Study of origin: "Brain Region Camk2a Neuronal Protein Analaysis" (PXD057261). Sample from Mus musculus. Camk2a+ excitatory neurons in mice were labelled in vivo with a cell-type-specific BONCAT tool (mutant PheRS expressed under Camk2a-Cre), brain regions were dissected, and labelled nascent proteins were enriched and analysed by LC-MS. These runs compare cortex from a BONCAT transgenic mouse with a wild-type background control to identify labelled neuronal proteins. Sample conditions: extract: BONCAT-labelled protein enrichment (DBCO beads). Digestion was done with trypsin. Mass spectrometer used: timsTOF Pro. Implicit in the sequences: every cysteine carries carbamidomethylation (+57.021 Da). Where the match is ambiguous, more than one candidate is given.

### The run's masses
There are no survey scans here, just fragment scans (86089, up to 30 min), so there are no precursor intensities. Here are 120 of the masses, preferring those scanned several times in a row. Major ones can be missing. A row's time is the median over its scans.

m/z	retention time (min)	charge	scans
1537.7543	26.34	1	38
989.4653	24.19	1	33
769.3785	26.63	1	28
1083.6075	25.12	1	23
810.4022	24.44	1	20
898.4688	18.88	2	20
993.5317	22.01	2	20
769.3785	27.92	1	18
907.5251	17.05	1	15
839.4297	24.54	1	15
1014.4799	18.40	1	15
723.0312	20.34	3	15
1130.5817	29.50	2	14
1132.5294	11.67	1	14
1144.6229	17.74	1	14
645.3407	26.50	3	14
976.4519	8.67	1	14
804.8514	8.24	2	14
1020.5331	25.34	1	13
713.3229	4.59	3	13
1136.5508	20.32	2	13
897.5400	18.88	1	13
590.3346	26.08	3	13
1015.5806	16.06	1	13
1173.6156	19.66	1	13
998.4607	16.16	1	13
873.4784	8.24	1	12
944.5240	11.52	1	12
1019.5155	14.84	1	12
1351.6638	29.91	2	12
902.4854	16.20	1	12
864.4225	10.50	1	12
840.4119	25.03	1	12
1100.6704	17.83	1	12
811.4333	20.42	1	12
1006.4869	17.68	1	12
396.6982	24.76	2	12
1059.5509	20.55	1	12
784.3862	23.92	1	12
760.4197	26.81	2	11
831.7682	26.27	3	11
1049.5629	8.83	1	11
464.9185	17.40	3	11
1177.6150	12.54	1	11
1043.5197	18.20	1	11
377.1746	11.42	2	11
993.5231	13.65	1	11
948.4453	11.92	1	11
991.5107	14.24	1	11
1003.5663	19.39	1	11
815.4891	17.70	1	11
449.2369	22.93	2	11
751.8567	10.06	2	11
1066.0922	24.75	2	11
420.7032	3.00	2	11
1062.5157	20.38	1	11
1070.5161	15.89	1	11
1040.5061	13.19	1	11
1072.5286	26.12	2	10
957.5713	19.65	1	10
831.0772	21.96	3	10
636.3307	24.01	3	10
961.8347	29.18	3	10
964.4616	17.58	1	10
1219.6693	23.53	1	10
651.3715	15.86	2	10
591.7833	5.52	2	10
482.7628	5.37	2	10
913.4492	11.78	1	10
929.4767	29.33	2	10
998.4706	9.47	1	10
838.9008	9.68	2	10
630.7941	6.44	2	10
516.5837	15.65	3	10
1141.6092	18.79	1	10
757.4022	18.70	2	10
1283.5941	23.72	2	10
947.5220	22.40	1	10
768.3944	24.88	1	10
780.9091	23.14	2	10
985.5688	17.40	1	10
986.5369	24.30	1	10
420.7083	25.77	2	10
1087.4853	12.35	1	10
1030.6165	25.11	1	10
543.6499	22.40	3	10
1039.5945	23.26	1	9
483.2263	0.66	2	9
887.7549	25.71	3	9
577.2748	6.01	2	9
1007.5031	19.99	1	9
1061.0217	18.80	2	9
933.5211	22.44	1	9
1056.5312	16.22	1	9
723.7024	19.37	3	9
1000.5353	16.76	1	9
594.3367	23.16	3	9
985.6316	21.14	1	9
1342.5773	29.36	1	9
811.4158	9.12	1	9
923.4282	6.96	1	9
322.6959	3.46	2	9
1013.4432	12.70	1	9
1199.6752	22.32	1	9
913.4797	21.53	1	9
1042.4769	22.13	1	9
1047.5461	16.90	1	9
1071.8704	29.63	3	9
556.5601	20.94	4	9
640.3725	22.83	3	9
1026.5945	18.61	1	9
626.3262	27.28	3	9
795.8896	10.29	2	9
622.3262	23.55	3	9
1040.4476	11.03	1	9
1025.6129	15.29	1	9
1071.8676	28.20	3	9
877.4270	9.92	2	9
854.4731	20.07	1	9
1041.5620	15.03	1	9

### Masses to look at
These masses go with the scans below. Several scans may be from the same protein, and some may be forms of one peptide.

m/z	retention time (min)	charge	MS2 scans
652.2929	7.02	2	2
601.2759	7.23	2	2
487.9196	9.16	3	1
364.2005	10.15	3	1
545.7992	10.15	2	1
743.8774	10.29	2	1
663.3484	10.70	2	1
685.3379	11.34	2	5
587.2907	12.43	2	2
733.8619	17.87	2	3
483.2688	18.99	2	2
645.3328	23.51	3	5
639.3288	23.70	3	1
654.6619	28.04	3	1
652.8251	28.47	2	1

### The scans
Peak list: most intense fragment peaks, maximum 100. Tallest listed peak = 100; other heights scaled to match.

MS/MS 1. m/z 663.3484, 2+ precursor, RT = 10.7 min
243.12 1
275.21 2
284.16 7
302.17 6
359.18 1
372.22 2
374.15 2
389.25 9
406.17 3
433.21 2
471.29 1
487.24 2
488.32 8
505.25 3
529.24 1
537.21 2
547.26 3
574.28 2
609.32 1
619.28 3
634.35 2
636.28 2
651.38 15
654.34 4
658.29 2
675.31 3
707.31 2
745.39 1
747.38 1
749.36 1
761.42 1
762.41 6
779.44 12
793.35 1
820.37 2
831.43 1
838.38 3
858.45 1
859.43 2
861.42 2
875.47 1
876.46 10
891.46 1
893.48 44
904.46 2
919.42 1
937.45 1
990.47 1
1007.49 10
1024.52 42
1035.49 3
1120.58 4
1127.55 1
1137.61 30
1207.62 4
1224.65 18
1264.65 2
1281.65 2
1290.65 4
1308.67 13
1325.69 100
Sequence: TSLMNQYVNKK (99%)
Protein: Ras-related protein Rab-7a (Rab7a, P51150)
Explained peaks: 275.21 is y2+, 389.25 is y3+, 488.32 is y4+, 651.38 is y5+, 779.44 is y6+, 893.48 is y7+, 1024.52 is y8+, 1137.61 is y9+, 1224.65 is y10+, 302.17 is b3+, 433.21 is b4+, 547.26 is b5+, 675.31 is b6+, 838.38 is b7+, 937.45 is b8+, 372.22 is y3-NH3+, 471.29 is y4-NH3+, 634.35 is y5-NH3+, 762.41 is y6-NH3+, 876.46 is y7-NH3+, 1007.49 is y8-NH3+, 1120.58 is y9-NH3+, 1207.62 is y10-NH3+, 284.16 is b3-H2O+, 529.24 is b5-H2O+, 658.29 is b6-NH3+, 820.37 is b7-H2O+, 654.34 is prec-H2O++, 1325.69 is prec+, 359.18 is int(LMN), 406.17 is int(NQY), 537.21 is int(MNQY)

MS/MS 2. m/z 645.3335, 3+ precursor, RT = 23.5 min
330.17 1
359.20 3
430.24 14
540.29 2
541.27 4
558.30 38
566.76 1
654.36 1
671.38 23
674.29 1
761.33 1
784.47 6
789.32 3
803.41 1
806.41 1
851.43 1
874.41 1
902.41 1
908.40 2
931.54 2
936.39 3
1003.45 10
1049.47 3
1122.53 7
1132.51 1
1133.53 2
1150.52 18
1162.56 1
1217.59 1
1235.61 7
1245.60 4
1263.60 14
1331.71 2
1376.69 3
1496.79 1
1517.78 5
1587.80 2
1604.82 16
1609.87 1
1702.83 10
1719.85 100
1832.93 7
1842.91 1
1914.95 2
Sequence: TLDSWRDEFLIQASPR (99%)
Protein: Ras-related protein Rab-7a (Rab7a, P51150)
Explained peaks: 359.20 is y3+, 430.24 is y4+, 558.30 is y5+, 671.38 is y6+, 784.47 is y7+, 931.54 is y8+, 1331.71 is y11+, 1517.78 is y12+, 1604.82 is y13+, 1719.85 is y14+, 1832.93 is y15+, 330.17 is b3+, 874.41 is b7+, 1003.45 is b8+, 1150.52 is b9+, 1263.60 is b10+, 1376.69 is b11+, 540.29 is y5-H2O+, 541.27 is y5-NH3+, 654.36 is y6-NH3+, 1587.80 is y13-NH3+, 1702.83 is y14-NH3+, 851.43 is y14-H2O++, 1132.51 is b9-H2O+, 566.76 is b9-H2O++, 1245.60 is b10-H2O+, 1122.53 is a9+, 1235.61 is a10+

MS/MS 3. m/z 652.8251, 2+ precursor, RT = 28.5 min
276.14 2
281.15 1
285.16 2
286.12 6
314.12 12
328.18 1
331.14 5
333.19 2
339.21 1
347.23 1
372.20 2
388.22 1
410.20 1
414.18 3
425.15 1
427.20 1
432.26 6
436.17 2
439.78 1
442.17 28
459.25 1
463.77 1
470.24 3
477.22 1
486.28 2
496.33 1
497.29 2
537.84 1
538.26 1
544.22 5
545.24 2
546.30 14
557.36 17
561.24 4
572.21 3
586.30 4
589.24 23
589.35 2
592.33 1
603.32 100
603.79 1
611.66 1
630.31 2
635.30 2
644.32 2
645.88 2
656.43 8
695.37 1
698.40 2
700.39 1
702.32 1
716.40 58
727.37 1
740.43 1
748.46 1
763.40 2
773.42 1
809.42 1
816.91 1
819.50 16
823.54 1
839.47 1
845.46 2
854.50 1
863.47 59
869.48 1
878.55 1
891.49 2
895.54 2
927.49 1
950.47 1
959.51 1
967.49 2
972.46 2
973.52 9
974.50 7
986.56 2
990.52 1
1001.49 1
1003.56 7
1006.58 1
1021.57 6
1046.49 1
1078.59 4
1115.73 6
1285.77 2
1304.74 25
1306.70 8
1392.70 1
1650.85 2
Sequence: CGLQ[-17.0265]FLGNVASR (65%)
Protein: Ataxin-10 (Atxn10, P28658), if the peptide is right
Explained peaks: 333.19 is y3+, 432.26 is y4+, 546.30 is y5+, 603.32 is y6+, 716.40 is y7+, 863.47 is y8+, 974.50 is y9+, 331.14 is b3+, 442.17 is b4+, 589.24 is b5+, 702.32 is b6+, 972.46 is b9+, 586.30 is y6-NH3+, 698.40 is y7-H2O+, 845.46 is y8-H2O+, 425.15 is b4-NH3+, 572.21 is b5-NH3+, 644.32 is prec-NH3++

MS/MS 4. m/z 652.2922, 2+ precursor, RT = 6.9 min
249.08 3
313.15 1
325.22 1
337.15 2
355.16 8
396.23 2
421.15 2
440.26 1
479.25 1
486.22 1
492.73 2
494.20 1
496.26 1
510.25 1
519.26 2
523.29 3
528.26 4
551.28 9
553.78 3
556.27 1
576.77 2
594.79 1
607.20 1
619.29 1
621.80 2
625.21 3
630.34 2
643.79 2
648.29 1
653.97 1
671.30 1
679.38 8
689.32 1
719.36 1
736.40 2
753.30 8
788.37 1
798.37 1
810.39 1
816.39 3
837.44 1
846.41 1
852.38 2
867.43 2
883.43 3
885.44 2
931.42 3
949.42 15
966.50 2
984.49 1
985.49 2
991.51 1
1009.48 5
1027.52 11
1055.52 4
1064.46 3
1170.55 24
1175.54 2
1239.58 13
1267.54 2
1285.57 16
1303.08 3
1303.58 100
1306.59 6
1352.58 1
Sequence: [-17.0265]-QKDPVKGM[+15.9949]TADD (99%)
Protein: Phosphatidylinositol transfer protein alpha isoform (Pitpna, P53810)
Explained peaks: 421.15 is y4+, 625.21 is y6+, 753.30 is y7+, 852.38 is y8+, 949.42 is y9+, 1064.46 is y10+, 355.16 is b3+, 551.28 is b5+, 679.38 is b6+, 736.40 is b7+, 883.43 is b8+, 984.49 is b9+, 1055.52 is b10+, 528.26 is b10++, 1170.55 is b11+, 607.20 is y6-H2O+, 885.44 is y9-CH4SO+, 931.42 is y9-H2O+, 1175.54 is y11-NH3+, 337.15 is b3-H2O+, 719.36 is b7-NH3+, 519.26 is b10-H2O++, 576.77 is b11-H2O++, 523.29 is a5+, 1027.52 is a10+, 643.79 is prec-NH3++, 325.22 is int(PVK)

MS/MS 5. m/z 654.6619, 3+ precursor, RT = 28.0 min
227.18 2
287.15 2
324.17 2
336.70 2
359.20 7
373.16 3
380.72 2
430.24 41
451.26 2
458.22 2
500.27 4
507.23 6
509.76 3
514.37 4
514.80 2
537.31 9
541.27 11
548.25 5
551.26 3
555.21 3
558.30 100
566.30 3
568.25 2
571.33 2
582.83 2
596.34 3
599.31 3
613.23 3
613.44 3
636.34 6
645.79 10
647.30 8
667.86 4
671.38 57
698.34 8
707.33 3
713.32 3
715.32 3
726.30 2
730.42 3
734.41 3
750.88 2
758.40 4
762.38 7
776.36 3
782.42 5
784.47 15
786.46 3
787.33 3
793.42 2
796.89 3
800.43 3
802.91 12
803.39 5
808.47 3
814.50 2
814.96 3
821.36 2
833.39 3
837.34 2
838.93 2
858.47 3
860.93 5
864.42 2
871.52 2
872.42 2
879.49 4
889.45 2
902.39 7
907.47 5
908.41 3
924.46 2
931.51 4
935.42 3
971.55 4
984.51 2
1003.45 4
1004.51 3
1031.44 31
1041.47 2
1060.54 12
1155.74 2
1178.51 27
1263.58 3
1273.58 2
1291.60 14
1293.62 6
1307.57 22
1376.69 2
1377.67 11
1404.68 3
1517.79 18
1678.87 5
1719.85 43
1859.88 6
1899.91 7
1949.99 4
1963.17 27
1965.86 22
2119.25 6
Relative to scan 2, this peptide measures about 27.99 Da heavier. The peaks in common include that scan's y3+, y4+, y5+, y6+, y7+, y12+ and y14+. Moved by the same mass: that scan's b8+ to 1031.44, b9+ to 1178.51, b10+ to 1291.60, b11+ to 1404.68.
Sequence: [+27.9949]-TLDSWRDEFLIQASPR (55%); alternatively T[+27.9949]LDSWRDEFLIQASPR (20%)
The fragments leave the site open.
Protein: Ras-related protein Rab-7a (Rab7a, P51150), if the peptide is right
Explained peaks (top candidate): 359.20 is y3+, 430.24 is y4+, 558.30 is y5+, 671.38 is y6+, 784.47 is y7+, 1517.79 is y12+, 802.91 is y13++, 1719.85 is y14+, 1031.44 is b8+, 1178.51 is b9+, 1291.60 is b10+, 1404.68 is b11+, 541.27 is y5-NH3+, 750.88 is y12-NH3++, 507.23 is b8-H2O++, 1273.58 is b10-H2O+, 1003.45 is a8+, 1376.69 is a11+, 227.18 is int(LI)

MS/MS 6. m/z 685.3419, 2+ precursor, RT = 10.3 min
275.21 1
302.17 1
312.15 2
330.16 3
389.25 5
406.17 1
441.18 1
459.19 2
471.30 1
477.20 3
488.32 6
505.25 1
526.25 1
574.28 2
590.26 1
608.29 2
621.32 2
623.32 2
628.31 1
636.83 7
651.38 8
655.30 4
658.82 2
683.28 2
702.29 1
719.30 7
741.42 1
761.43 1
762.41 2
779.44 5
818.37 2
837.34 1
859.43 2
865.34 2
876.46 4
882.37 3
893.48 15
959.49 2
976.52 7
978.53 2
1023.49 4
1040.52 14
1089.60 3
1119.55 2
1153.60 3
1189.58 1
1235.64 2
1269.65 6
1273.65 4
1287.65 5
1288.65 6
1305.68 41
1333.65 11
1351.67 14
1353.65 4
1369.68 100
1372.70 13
Compared with scan 1, the neutral mass is about 43.99 Da heavier. Shared peaks include scan 1's y2+, y3+, y4+, y5+, y6+ and y7+. Shifted by that mass: scan 1's b4+ to 477.20, b6+ to 719.30, b7+ to 882.37.
Sequence: [+27.9949]-TSLM[+15.9949]NQYVNKK (80%)
Protein: Ras-related protein Rab-7a (Rab7a, P51150), if the peptide is right
Explained peaks: 275.21 is y2+, 389.25 is y3+, 488.32 is y4+, 651.38 is y5+, 779.44 is y6+, 893.48 is y7+, 1040.52 is y8+, 1153.60 is y9+, 330.16 is b3+, 477.20 is b4+, 719.30 is b6+, 882.37 is b7+, 471.30 is y4-NH3+, 762.41 is y6-NH3+, 876.46 is y7-NH3+, 976.52 is y8-CH4SO+, 1023.49 is y8-NH3+, 1089.60 is y9-CH4SO+, 312.15 is b3-H2O+, 459.19 is b4-H2O+, 655.30 is b6-CH4SO+, 818.37 is b7-CH4SO+, 865.34 is b7-NH3+, 302.17 is a3+, 1369.68 is prec+, 406.17 is int(NQY)

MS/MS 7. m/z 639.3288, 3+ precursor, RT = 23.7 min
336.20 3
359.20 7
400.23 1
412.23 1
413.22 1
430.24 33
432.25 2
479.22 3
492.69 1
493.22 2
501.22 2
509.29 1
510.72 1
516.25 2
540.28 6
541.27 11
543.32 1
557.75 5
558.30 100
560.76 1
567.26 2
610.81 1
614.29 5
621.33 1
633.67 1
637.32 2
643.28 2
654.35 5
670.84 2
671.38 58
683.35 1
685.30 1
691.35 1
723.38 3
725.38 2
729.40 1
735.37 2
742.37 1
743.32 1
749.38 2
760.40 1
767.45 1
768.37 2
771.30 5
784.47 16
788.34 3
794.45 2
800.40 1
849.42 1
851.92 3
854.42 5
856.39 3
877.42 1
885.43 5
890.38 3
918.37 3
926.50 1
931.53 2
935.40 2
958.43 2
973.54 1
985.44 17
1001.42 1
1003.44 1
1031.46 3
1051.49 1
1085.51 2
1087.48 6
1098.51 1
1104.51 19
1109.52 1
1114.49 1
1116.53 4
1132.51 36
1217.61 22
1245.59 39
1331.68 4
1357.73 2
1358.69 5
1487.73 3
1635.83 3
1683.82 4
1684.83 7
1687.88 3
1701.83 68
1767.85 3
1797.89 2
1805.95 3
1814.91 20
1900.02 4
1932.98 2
Sequence: TLD[-18.0106]SWRDEFLIQASPR (40%); alternatively TLDS[-18.0106]WRDEFLIQASPR (25%); alternatively TLDSWRD[-18.0106]EFLIQASPR (15%)
The fragments leave the site open.
Protein: Ras-related protein Rab-7a (Rab7a, P51150)
Explained peaks (top candidate): 359.20 is y3+, 430.24 is y4+, 558.30 is y5+, 671.38 is y6+, 336.20 is y6++, 784.47 is y7+, 931.53 is y8+, 1701.83 is y14+, 1814.91 is y15+, 856.39 is b7+, 985.44 is b8+, 493.22 is b8++, 1132.51 is b9+, 1245.59 is b10+, 412.23 is y4-H2O+, 413.22 is y4-NH3+, 540.28 is y5-H2O+, 541.27 is y5-NH3+, 654.35 is y6-NH3+, 767.45 is y7-NH3+, 1683.82 is y14-H2O+, 1797.89 is y15-NH3+, 567.26 is b5-H2O+, 1114.49 is b9-H2O+, 557.75 is b9-H2O++, 614.29 is b10-H2O++, 670.84 is b11-H2O++, 1104.51 is a9+, 1684.83 is y14-H2O+ isotope

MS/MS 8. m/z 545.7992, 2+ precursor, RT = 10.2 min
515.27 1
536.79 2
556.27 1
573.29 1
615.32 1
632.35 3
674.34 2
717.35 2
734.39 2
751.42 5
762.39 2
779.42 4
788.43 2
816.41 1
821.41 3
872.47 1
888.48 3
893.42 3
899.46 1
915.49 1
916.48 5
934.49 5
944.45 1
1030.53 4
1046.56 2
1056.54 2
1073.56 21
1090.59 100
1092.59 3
Sequence: RLFTNFHR (99%)
Protein: Phosphatidylinositol transfer protein alpha isoform (Pitpna, P53810)
Explained peaks: 573.29 is y4+, 674.34 is y5+, 821.41 is y6+, 934.49 is y7+, 632.35 is b5+, 779.42 is b6+, 916.48 is b7+, 615.32 is b5-NH3+, 762.39 is b6-NH3+, 899.46 is b7-NH3+, 751.42 is a6+, 888.48 is a7+, 536.79 is prec-H2O++, 1090.59 is prec+

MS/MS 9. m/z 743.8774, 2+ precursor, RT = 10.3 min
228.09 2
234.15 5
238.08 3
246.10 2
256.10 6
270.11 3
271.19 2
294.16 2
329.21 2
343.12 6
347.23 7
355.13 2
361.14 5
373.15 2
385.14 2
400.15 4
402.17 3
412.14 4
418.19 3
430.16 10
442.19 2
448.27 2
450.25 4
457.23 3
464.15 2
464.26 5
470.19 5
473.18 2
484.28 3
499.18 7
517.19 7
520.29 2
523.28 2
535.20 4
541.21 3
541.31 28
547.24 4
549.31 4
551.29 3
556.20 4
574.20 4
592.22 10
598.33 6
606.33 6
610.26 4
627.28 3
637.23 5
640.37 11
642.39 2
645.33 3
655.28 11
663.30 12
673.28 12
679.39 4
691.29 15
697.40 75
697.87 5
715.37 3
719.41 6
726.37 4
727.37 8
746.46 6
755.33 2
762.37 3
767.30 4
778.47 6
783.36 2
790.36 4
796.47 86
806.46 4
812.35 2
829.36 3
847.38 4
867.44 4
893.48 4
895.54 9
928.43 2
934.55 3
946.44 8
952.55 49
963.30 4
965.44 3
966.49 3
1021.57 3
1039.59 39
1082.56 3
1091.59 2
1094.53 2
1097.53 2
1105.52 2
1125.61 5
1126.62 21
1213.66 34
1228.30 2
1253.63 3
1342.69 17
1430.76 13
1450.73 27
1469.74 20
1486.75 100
Sequence: GSESSSGVVGVGHLSK (99%)
Protein: Receptor-type tyrosine-protein phosphatase-like N (Ptprn, Q60673)
Explained peaks: 234.15 is y2+, 347.23 is y3+, 484.28 is y4+, 541.31 is y5+, 640.37 is y6+, 697.40 is y7+, 796.47 is y8+, 895.54 is y9+, 448.27 is y9++, 952.55 is y10+, 1039.59 is y11+, 520.29 is y11++, 1126.62 is y12+, 1213.66 is y13+, 1342.69 is y14+, 715.37 is y15++, 361.14 is b4+, 535.20 is b6+, 592.22 is b7+, 691.29 is b8+, 790.36 is b9+, 847.38 is b10+, 946.44 is b11+, 1253.63 is b14+, 679.39 is y7-H2O+, 778.47 is y8-H2O+, 934.55 is y10-H2O+, 1021.57 is y11-H2O+, 598.33 is y13-H2O++, 256.10 is b3-H2O+, 343.12 is b4-H2O+, 430.16 is b5-H2O+, 517.19 is b6-H2O+, 574.20 is b7-H2O+, 673.28 is b8-H2O+, 829.36 is b10-H2O+, 928.43 is b11-H2O+, 246.10 is a3+, 663.30 is a8+, 1486.75 is prec+, 294.16 is int(VGH)

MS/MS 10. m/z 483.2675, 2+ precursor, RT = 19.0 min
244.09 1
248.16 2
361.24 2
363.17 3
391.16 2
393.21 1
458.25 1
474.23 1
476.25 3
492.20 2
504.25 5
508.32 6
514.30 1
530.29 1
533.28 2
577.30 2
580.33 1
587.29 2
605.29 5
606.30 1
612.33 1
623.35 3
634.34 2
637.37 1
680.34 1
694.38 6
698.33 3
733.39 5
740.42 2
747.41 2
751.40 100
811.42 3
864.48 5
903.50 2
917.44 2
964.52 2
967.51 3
Sequence: TIGADFLTK (99%)
Protein: Ras-related protein Rab-7a (Rab7a, P51150)
Explained peaks: 248.16 is y2+, 361.24 is y3+, 508.32 is y4+, 623.35 is y5+, 694.38 is y6+, 751.40 is y7+, 864.48 is y8+, 605.29 is b6+, 733.39 is y7-H2O+, 587.29 is b6-H2O+, 577.30 is a6+, 244.09 is int(GAD), 391.16 is int(GADF)

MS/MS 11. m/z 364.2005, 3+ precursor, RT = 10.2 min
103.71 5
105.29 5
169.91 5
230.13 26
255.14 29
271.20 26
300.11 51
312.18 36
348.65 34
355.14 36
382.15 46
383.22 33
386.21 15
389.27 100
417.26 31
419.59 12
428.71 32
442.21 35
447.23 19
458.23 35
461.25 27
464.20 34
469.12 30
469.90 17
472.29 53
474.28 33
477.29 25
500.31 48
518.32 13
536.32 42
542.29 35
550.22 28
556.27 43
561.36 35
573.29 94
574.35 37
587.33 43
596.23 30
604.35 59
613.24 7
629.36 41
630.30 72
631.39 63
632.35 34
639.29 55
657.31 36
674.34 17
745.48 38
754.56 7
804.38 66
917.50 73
Same neutral mass as scan 8, in a different charge state and at about the same time. The peaks in common include scan 8's b5+, y4+ and y5+.
Sequence: RLFTNFHR (95%)
Protein: Phosphatidylinositol transfer protein alpha isoform (Pitpna, P53810)
Explained peaks: 312.18 is y2+, 230.13 is y3++, 573.29 is y4+, 674.34 is y5+, 417.26 is b3+, 632.35 is b5+, 556.27 is y4-NH3+, 657.31 is y5-NH3+, 804.38 is y6-NH3+, 389.27 is a3+, 604.35 is a5+

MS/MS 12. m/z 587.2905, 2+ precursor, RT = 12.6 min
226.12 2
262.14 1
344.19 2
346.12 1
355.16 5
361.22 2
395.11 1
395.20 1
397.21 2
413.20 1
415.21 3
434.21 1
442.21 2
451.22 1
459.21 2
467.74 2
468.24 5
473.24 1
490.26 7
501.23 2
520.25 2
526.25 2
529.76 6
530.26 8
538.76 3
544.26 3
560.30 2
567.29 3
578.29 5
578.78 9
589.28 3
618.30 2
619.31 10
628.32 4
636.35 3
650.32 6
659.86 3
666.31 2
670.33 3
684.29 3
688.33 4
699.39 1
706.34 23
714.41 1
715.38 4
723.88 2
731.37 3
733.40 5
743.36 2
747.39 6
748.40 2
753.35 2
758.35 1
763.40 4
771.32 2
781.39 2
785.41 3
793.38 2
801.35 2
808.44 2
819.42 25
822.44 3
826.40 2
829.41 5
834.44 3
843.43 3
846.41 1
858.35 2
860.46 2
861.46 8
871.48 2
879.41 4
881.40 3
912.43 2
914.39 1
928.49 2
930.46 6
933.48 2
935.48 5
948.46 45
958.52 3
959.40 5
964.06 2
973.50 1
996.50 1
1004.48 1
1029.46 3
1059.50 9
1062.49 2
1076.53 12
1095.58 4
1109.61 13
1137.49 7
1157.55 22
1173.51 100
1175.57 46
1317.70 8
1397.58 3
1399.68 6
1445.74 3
Sequence: PQELSEEVSR (99%)
Protein: E3 ubiquitin-protein ligase NEDD4-like (Nedd4l, Q8CFI0)
Explained peaks: 361.22 is y3+, 490.26 is y4+, 619.31 is y5+, 706.34 is y6+, 819.42 is y7+, 948.46 is y8+, 1076.53 is y9+, 538.76 is y9++, 226.12 is b2+, 355.16 is b3+, 468.24 is b4+, 912.43 is b8+, 344.19 is y3-NH3+, 473.24 is y4-NH3+, 688.33 is y6-H2O+, 930.46 is y8-H2O+, 1059.50 is y9-NH3+, 529.76 is y9-H2O++, 530.26 is y9-NH3++, 451.22 is b4-NH3+, 666.31 is b6-H2O+, 578.29 is prec-H2O++, 578.78 is prec-NH3++, 346.12 is int(SEE)

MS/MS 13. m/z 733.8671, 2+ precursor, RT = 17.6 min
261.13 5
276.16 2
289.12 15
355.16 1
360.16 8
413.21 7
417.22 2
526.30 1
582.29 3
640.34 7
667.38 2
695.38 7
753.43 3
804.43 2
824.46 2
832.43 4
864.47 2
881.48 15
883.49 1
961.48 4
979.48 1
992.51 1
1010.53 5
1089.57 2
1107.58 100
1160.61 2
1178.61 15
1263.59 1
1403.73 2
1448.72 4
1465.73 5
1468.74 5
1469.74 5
Sequence: [+27.9949]-M[+15.9949]LAPEGALNIHEK (85%)
Protein: Phosphatidylinositol transfer protein alpha isoform (Pitpna, P53810)
Explained peaks: 276.16 is y2+, 413.21 is y3+, 526.30 is y4+, 640.34 is y5+, 753.43 is y6+, 824.46 is y7+, 881.48 is y8+, 1010.53 is y9+, 1107.58 is y10+, 1178.61 is y11+, 289.12 is b2+, 360.16 is b3+, 864.47 is y8-NH3+, 992.51 is y9-H2O+, 1089.57 is y10-H2O+, 1160.61 is y11-H2O+, 261.13 is a2+, 582.29 is int(PEGALN)

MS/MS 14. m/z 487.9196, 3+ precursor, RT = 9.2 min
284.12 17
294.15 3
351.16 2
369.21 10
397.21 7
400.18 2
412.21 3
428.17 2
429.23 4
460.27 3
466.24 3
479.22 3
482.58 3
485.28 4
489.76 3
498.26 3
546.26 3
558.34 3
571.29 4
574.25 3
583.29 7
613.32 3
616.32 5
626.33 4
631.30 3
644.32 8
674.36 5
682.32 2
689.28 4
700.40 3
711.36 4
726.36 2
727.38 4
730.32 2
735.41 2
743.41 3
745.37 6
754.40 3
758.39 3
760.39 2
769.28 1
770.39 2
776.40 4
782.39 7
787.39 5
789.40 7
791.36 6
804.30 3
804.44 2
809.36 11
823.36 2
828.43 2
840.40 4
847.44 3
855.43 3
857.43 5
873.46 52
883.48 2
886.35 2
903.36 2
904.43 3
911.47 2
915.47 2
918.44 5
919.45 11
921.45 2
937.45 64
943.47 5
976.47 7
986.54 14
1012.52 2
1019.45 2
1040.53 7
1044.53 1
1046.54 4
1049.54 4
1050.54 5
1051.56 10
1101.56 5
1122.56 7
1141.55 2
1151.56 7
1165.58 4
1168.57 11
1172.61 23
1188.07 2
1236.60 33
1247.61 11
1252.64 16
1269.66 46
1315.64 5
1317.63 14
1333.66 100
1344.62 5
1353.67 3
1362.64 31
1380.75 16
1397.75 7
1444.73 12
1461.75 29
Sequence: KPADIPNRFEM[+15.9949]K (99%)
Protein: E3 ubiquitin-protein ligase NEDD4-like (Nedd4l, Q8CFI0)
Explained peaks: 294.15 is y2+, 726.36 is y5+, 840.40 is y6+, 937.45 is y7+, 1050.54 is y8+, 1165.58 is y9+, 583.29 is y9++, 1236.60 is y10+, 1333.66 is y11+, 412.21 is b4+, 1315.64 is b11+, 776.40 is y6-CH4SO+, 873.46 is y7-CH4SO+, 919.45 is y7-H2O+, 986.54 is y8-CH4SO+, 1101.56 is y9-CH4SO+, 1172.61 is y10-CH4SO+, 1269.66 is y11-CH4SO+, 1461.75 is prec+, 284.12 is int(PAD), 397.21 is int(PADI), 644.32 is int(PNRFE)

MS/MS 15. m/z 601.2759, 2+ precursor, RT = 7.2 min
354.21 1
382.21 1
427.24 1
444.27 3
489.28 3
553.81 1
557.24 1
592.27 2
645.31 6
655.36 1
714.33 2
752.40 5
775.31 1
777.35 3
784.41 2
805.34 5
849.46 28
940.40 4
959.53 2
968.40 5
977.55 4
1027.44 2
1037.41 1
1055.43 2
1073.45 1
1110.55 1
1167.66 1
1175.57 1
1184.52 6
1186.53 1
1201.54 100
Sequence: RAQAW[+31.9898]CYSK (40%)
Protein: Ras-related protein Rab-7a (Rab7a, P51150), if the peptide is right
Explained peaks: 557.24 is y4+, 775.31 is y5+, 427.24 is b4+, 645.31 is b5+, 805.34 is b6+, 968.40 is b7+, 1055.43 is b8+, 1027.44 is y8-H2O+, 777.35 is a6+, 940.40 is a7+, 592.27 is prec-H2O++, 1201.54 is prec+

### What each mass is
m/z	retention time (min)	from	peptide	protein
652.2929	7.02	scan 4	[-17.0265]-QKDPVKGM[+15.9949]TADD	Pitpna
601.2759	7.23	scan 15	RAQAW[+31.9898]CYSK (only a guess)	Rab7a, if the peptide is right
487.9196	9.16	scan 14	KPADIPNRFEM[+15.9949]K	Nedd4l
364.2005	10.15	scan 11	RLFTNFHR	Pitpna
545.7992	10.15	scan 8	RLFTNFHR	Pitpna
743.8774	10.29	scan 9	GSESSSGVVGVGHLSK	Ptprn
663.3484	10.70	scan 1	TSLMNQYVNKK	Rab7a
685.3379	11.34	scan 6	[+27.9949]-TSLM[+15.9949]NQYVNKK (uncertain)	Rab7a, if the peptide is right
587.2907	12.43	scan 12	PQELSEEVSR	Nedd4l
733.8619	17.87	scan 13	[+27.9949]-M[+15.9949]LAPEGALNIHEK	Pitpna
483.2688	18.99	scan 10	TIGADFLTK	Rab7a
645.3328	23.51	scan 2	TLDSWRDEFLIQASPR	Rab7a
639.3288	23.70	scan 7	TLD[-18.0106]SWRDEFLIQASPR (site uncertain)	Rab7a
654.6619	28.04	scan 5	[+27.9949]-TLDSWRDEFLIQASPR (uncertain)	Rab7a, if the peptide is right
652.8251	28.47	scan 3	CGLQ[-17.0265]FLGNVASR (uncertain)	Atxn10, if the peptide is right

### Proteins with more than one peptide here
- Scans 1, 2, 7 and 10: 3 peptides of Ras-related protein Rab-7a (Rab7a, P51150). These scans cover residues 22-32, 40-48 and 98-113 of its 207 residues. Scans 5, 6 and 15 may belong here too.
- Scans 4, 8, 11 and 13: 3 peptides of Phosphatidylinositol transfer protein alpha isoform (Pitpna, P53810). These scans cover residues 75-87, 220-227 and 260-271 of its 271 residues.
- Scans 12 and 14: 2 peptides of E3 ubiquitin-protein ligase NEDD4-like (Nedd4l, Q8CFI0). These scans cover residues 333-342 and 639-650 of its 1004 residues.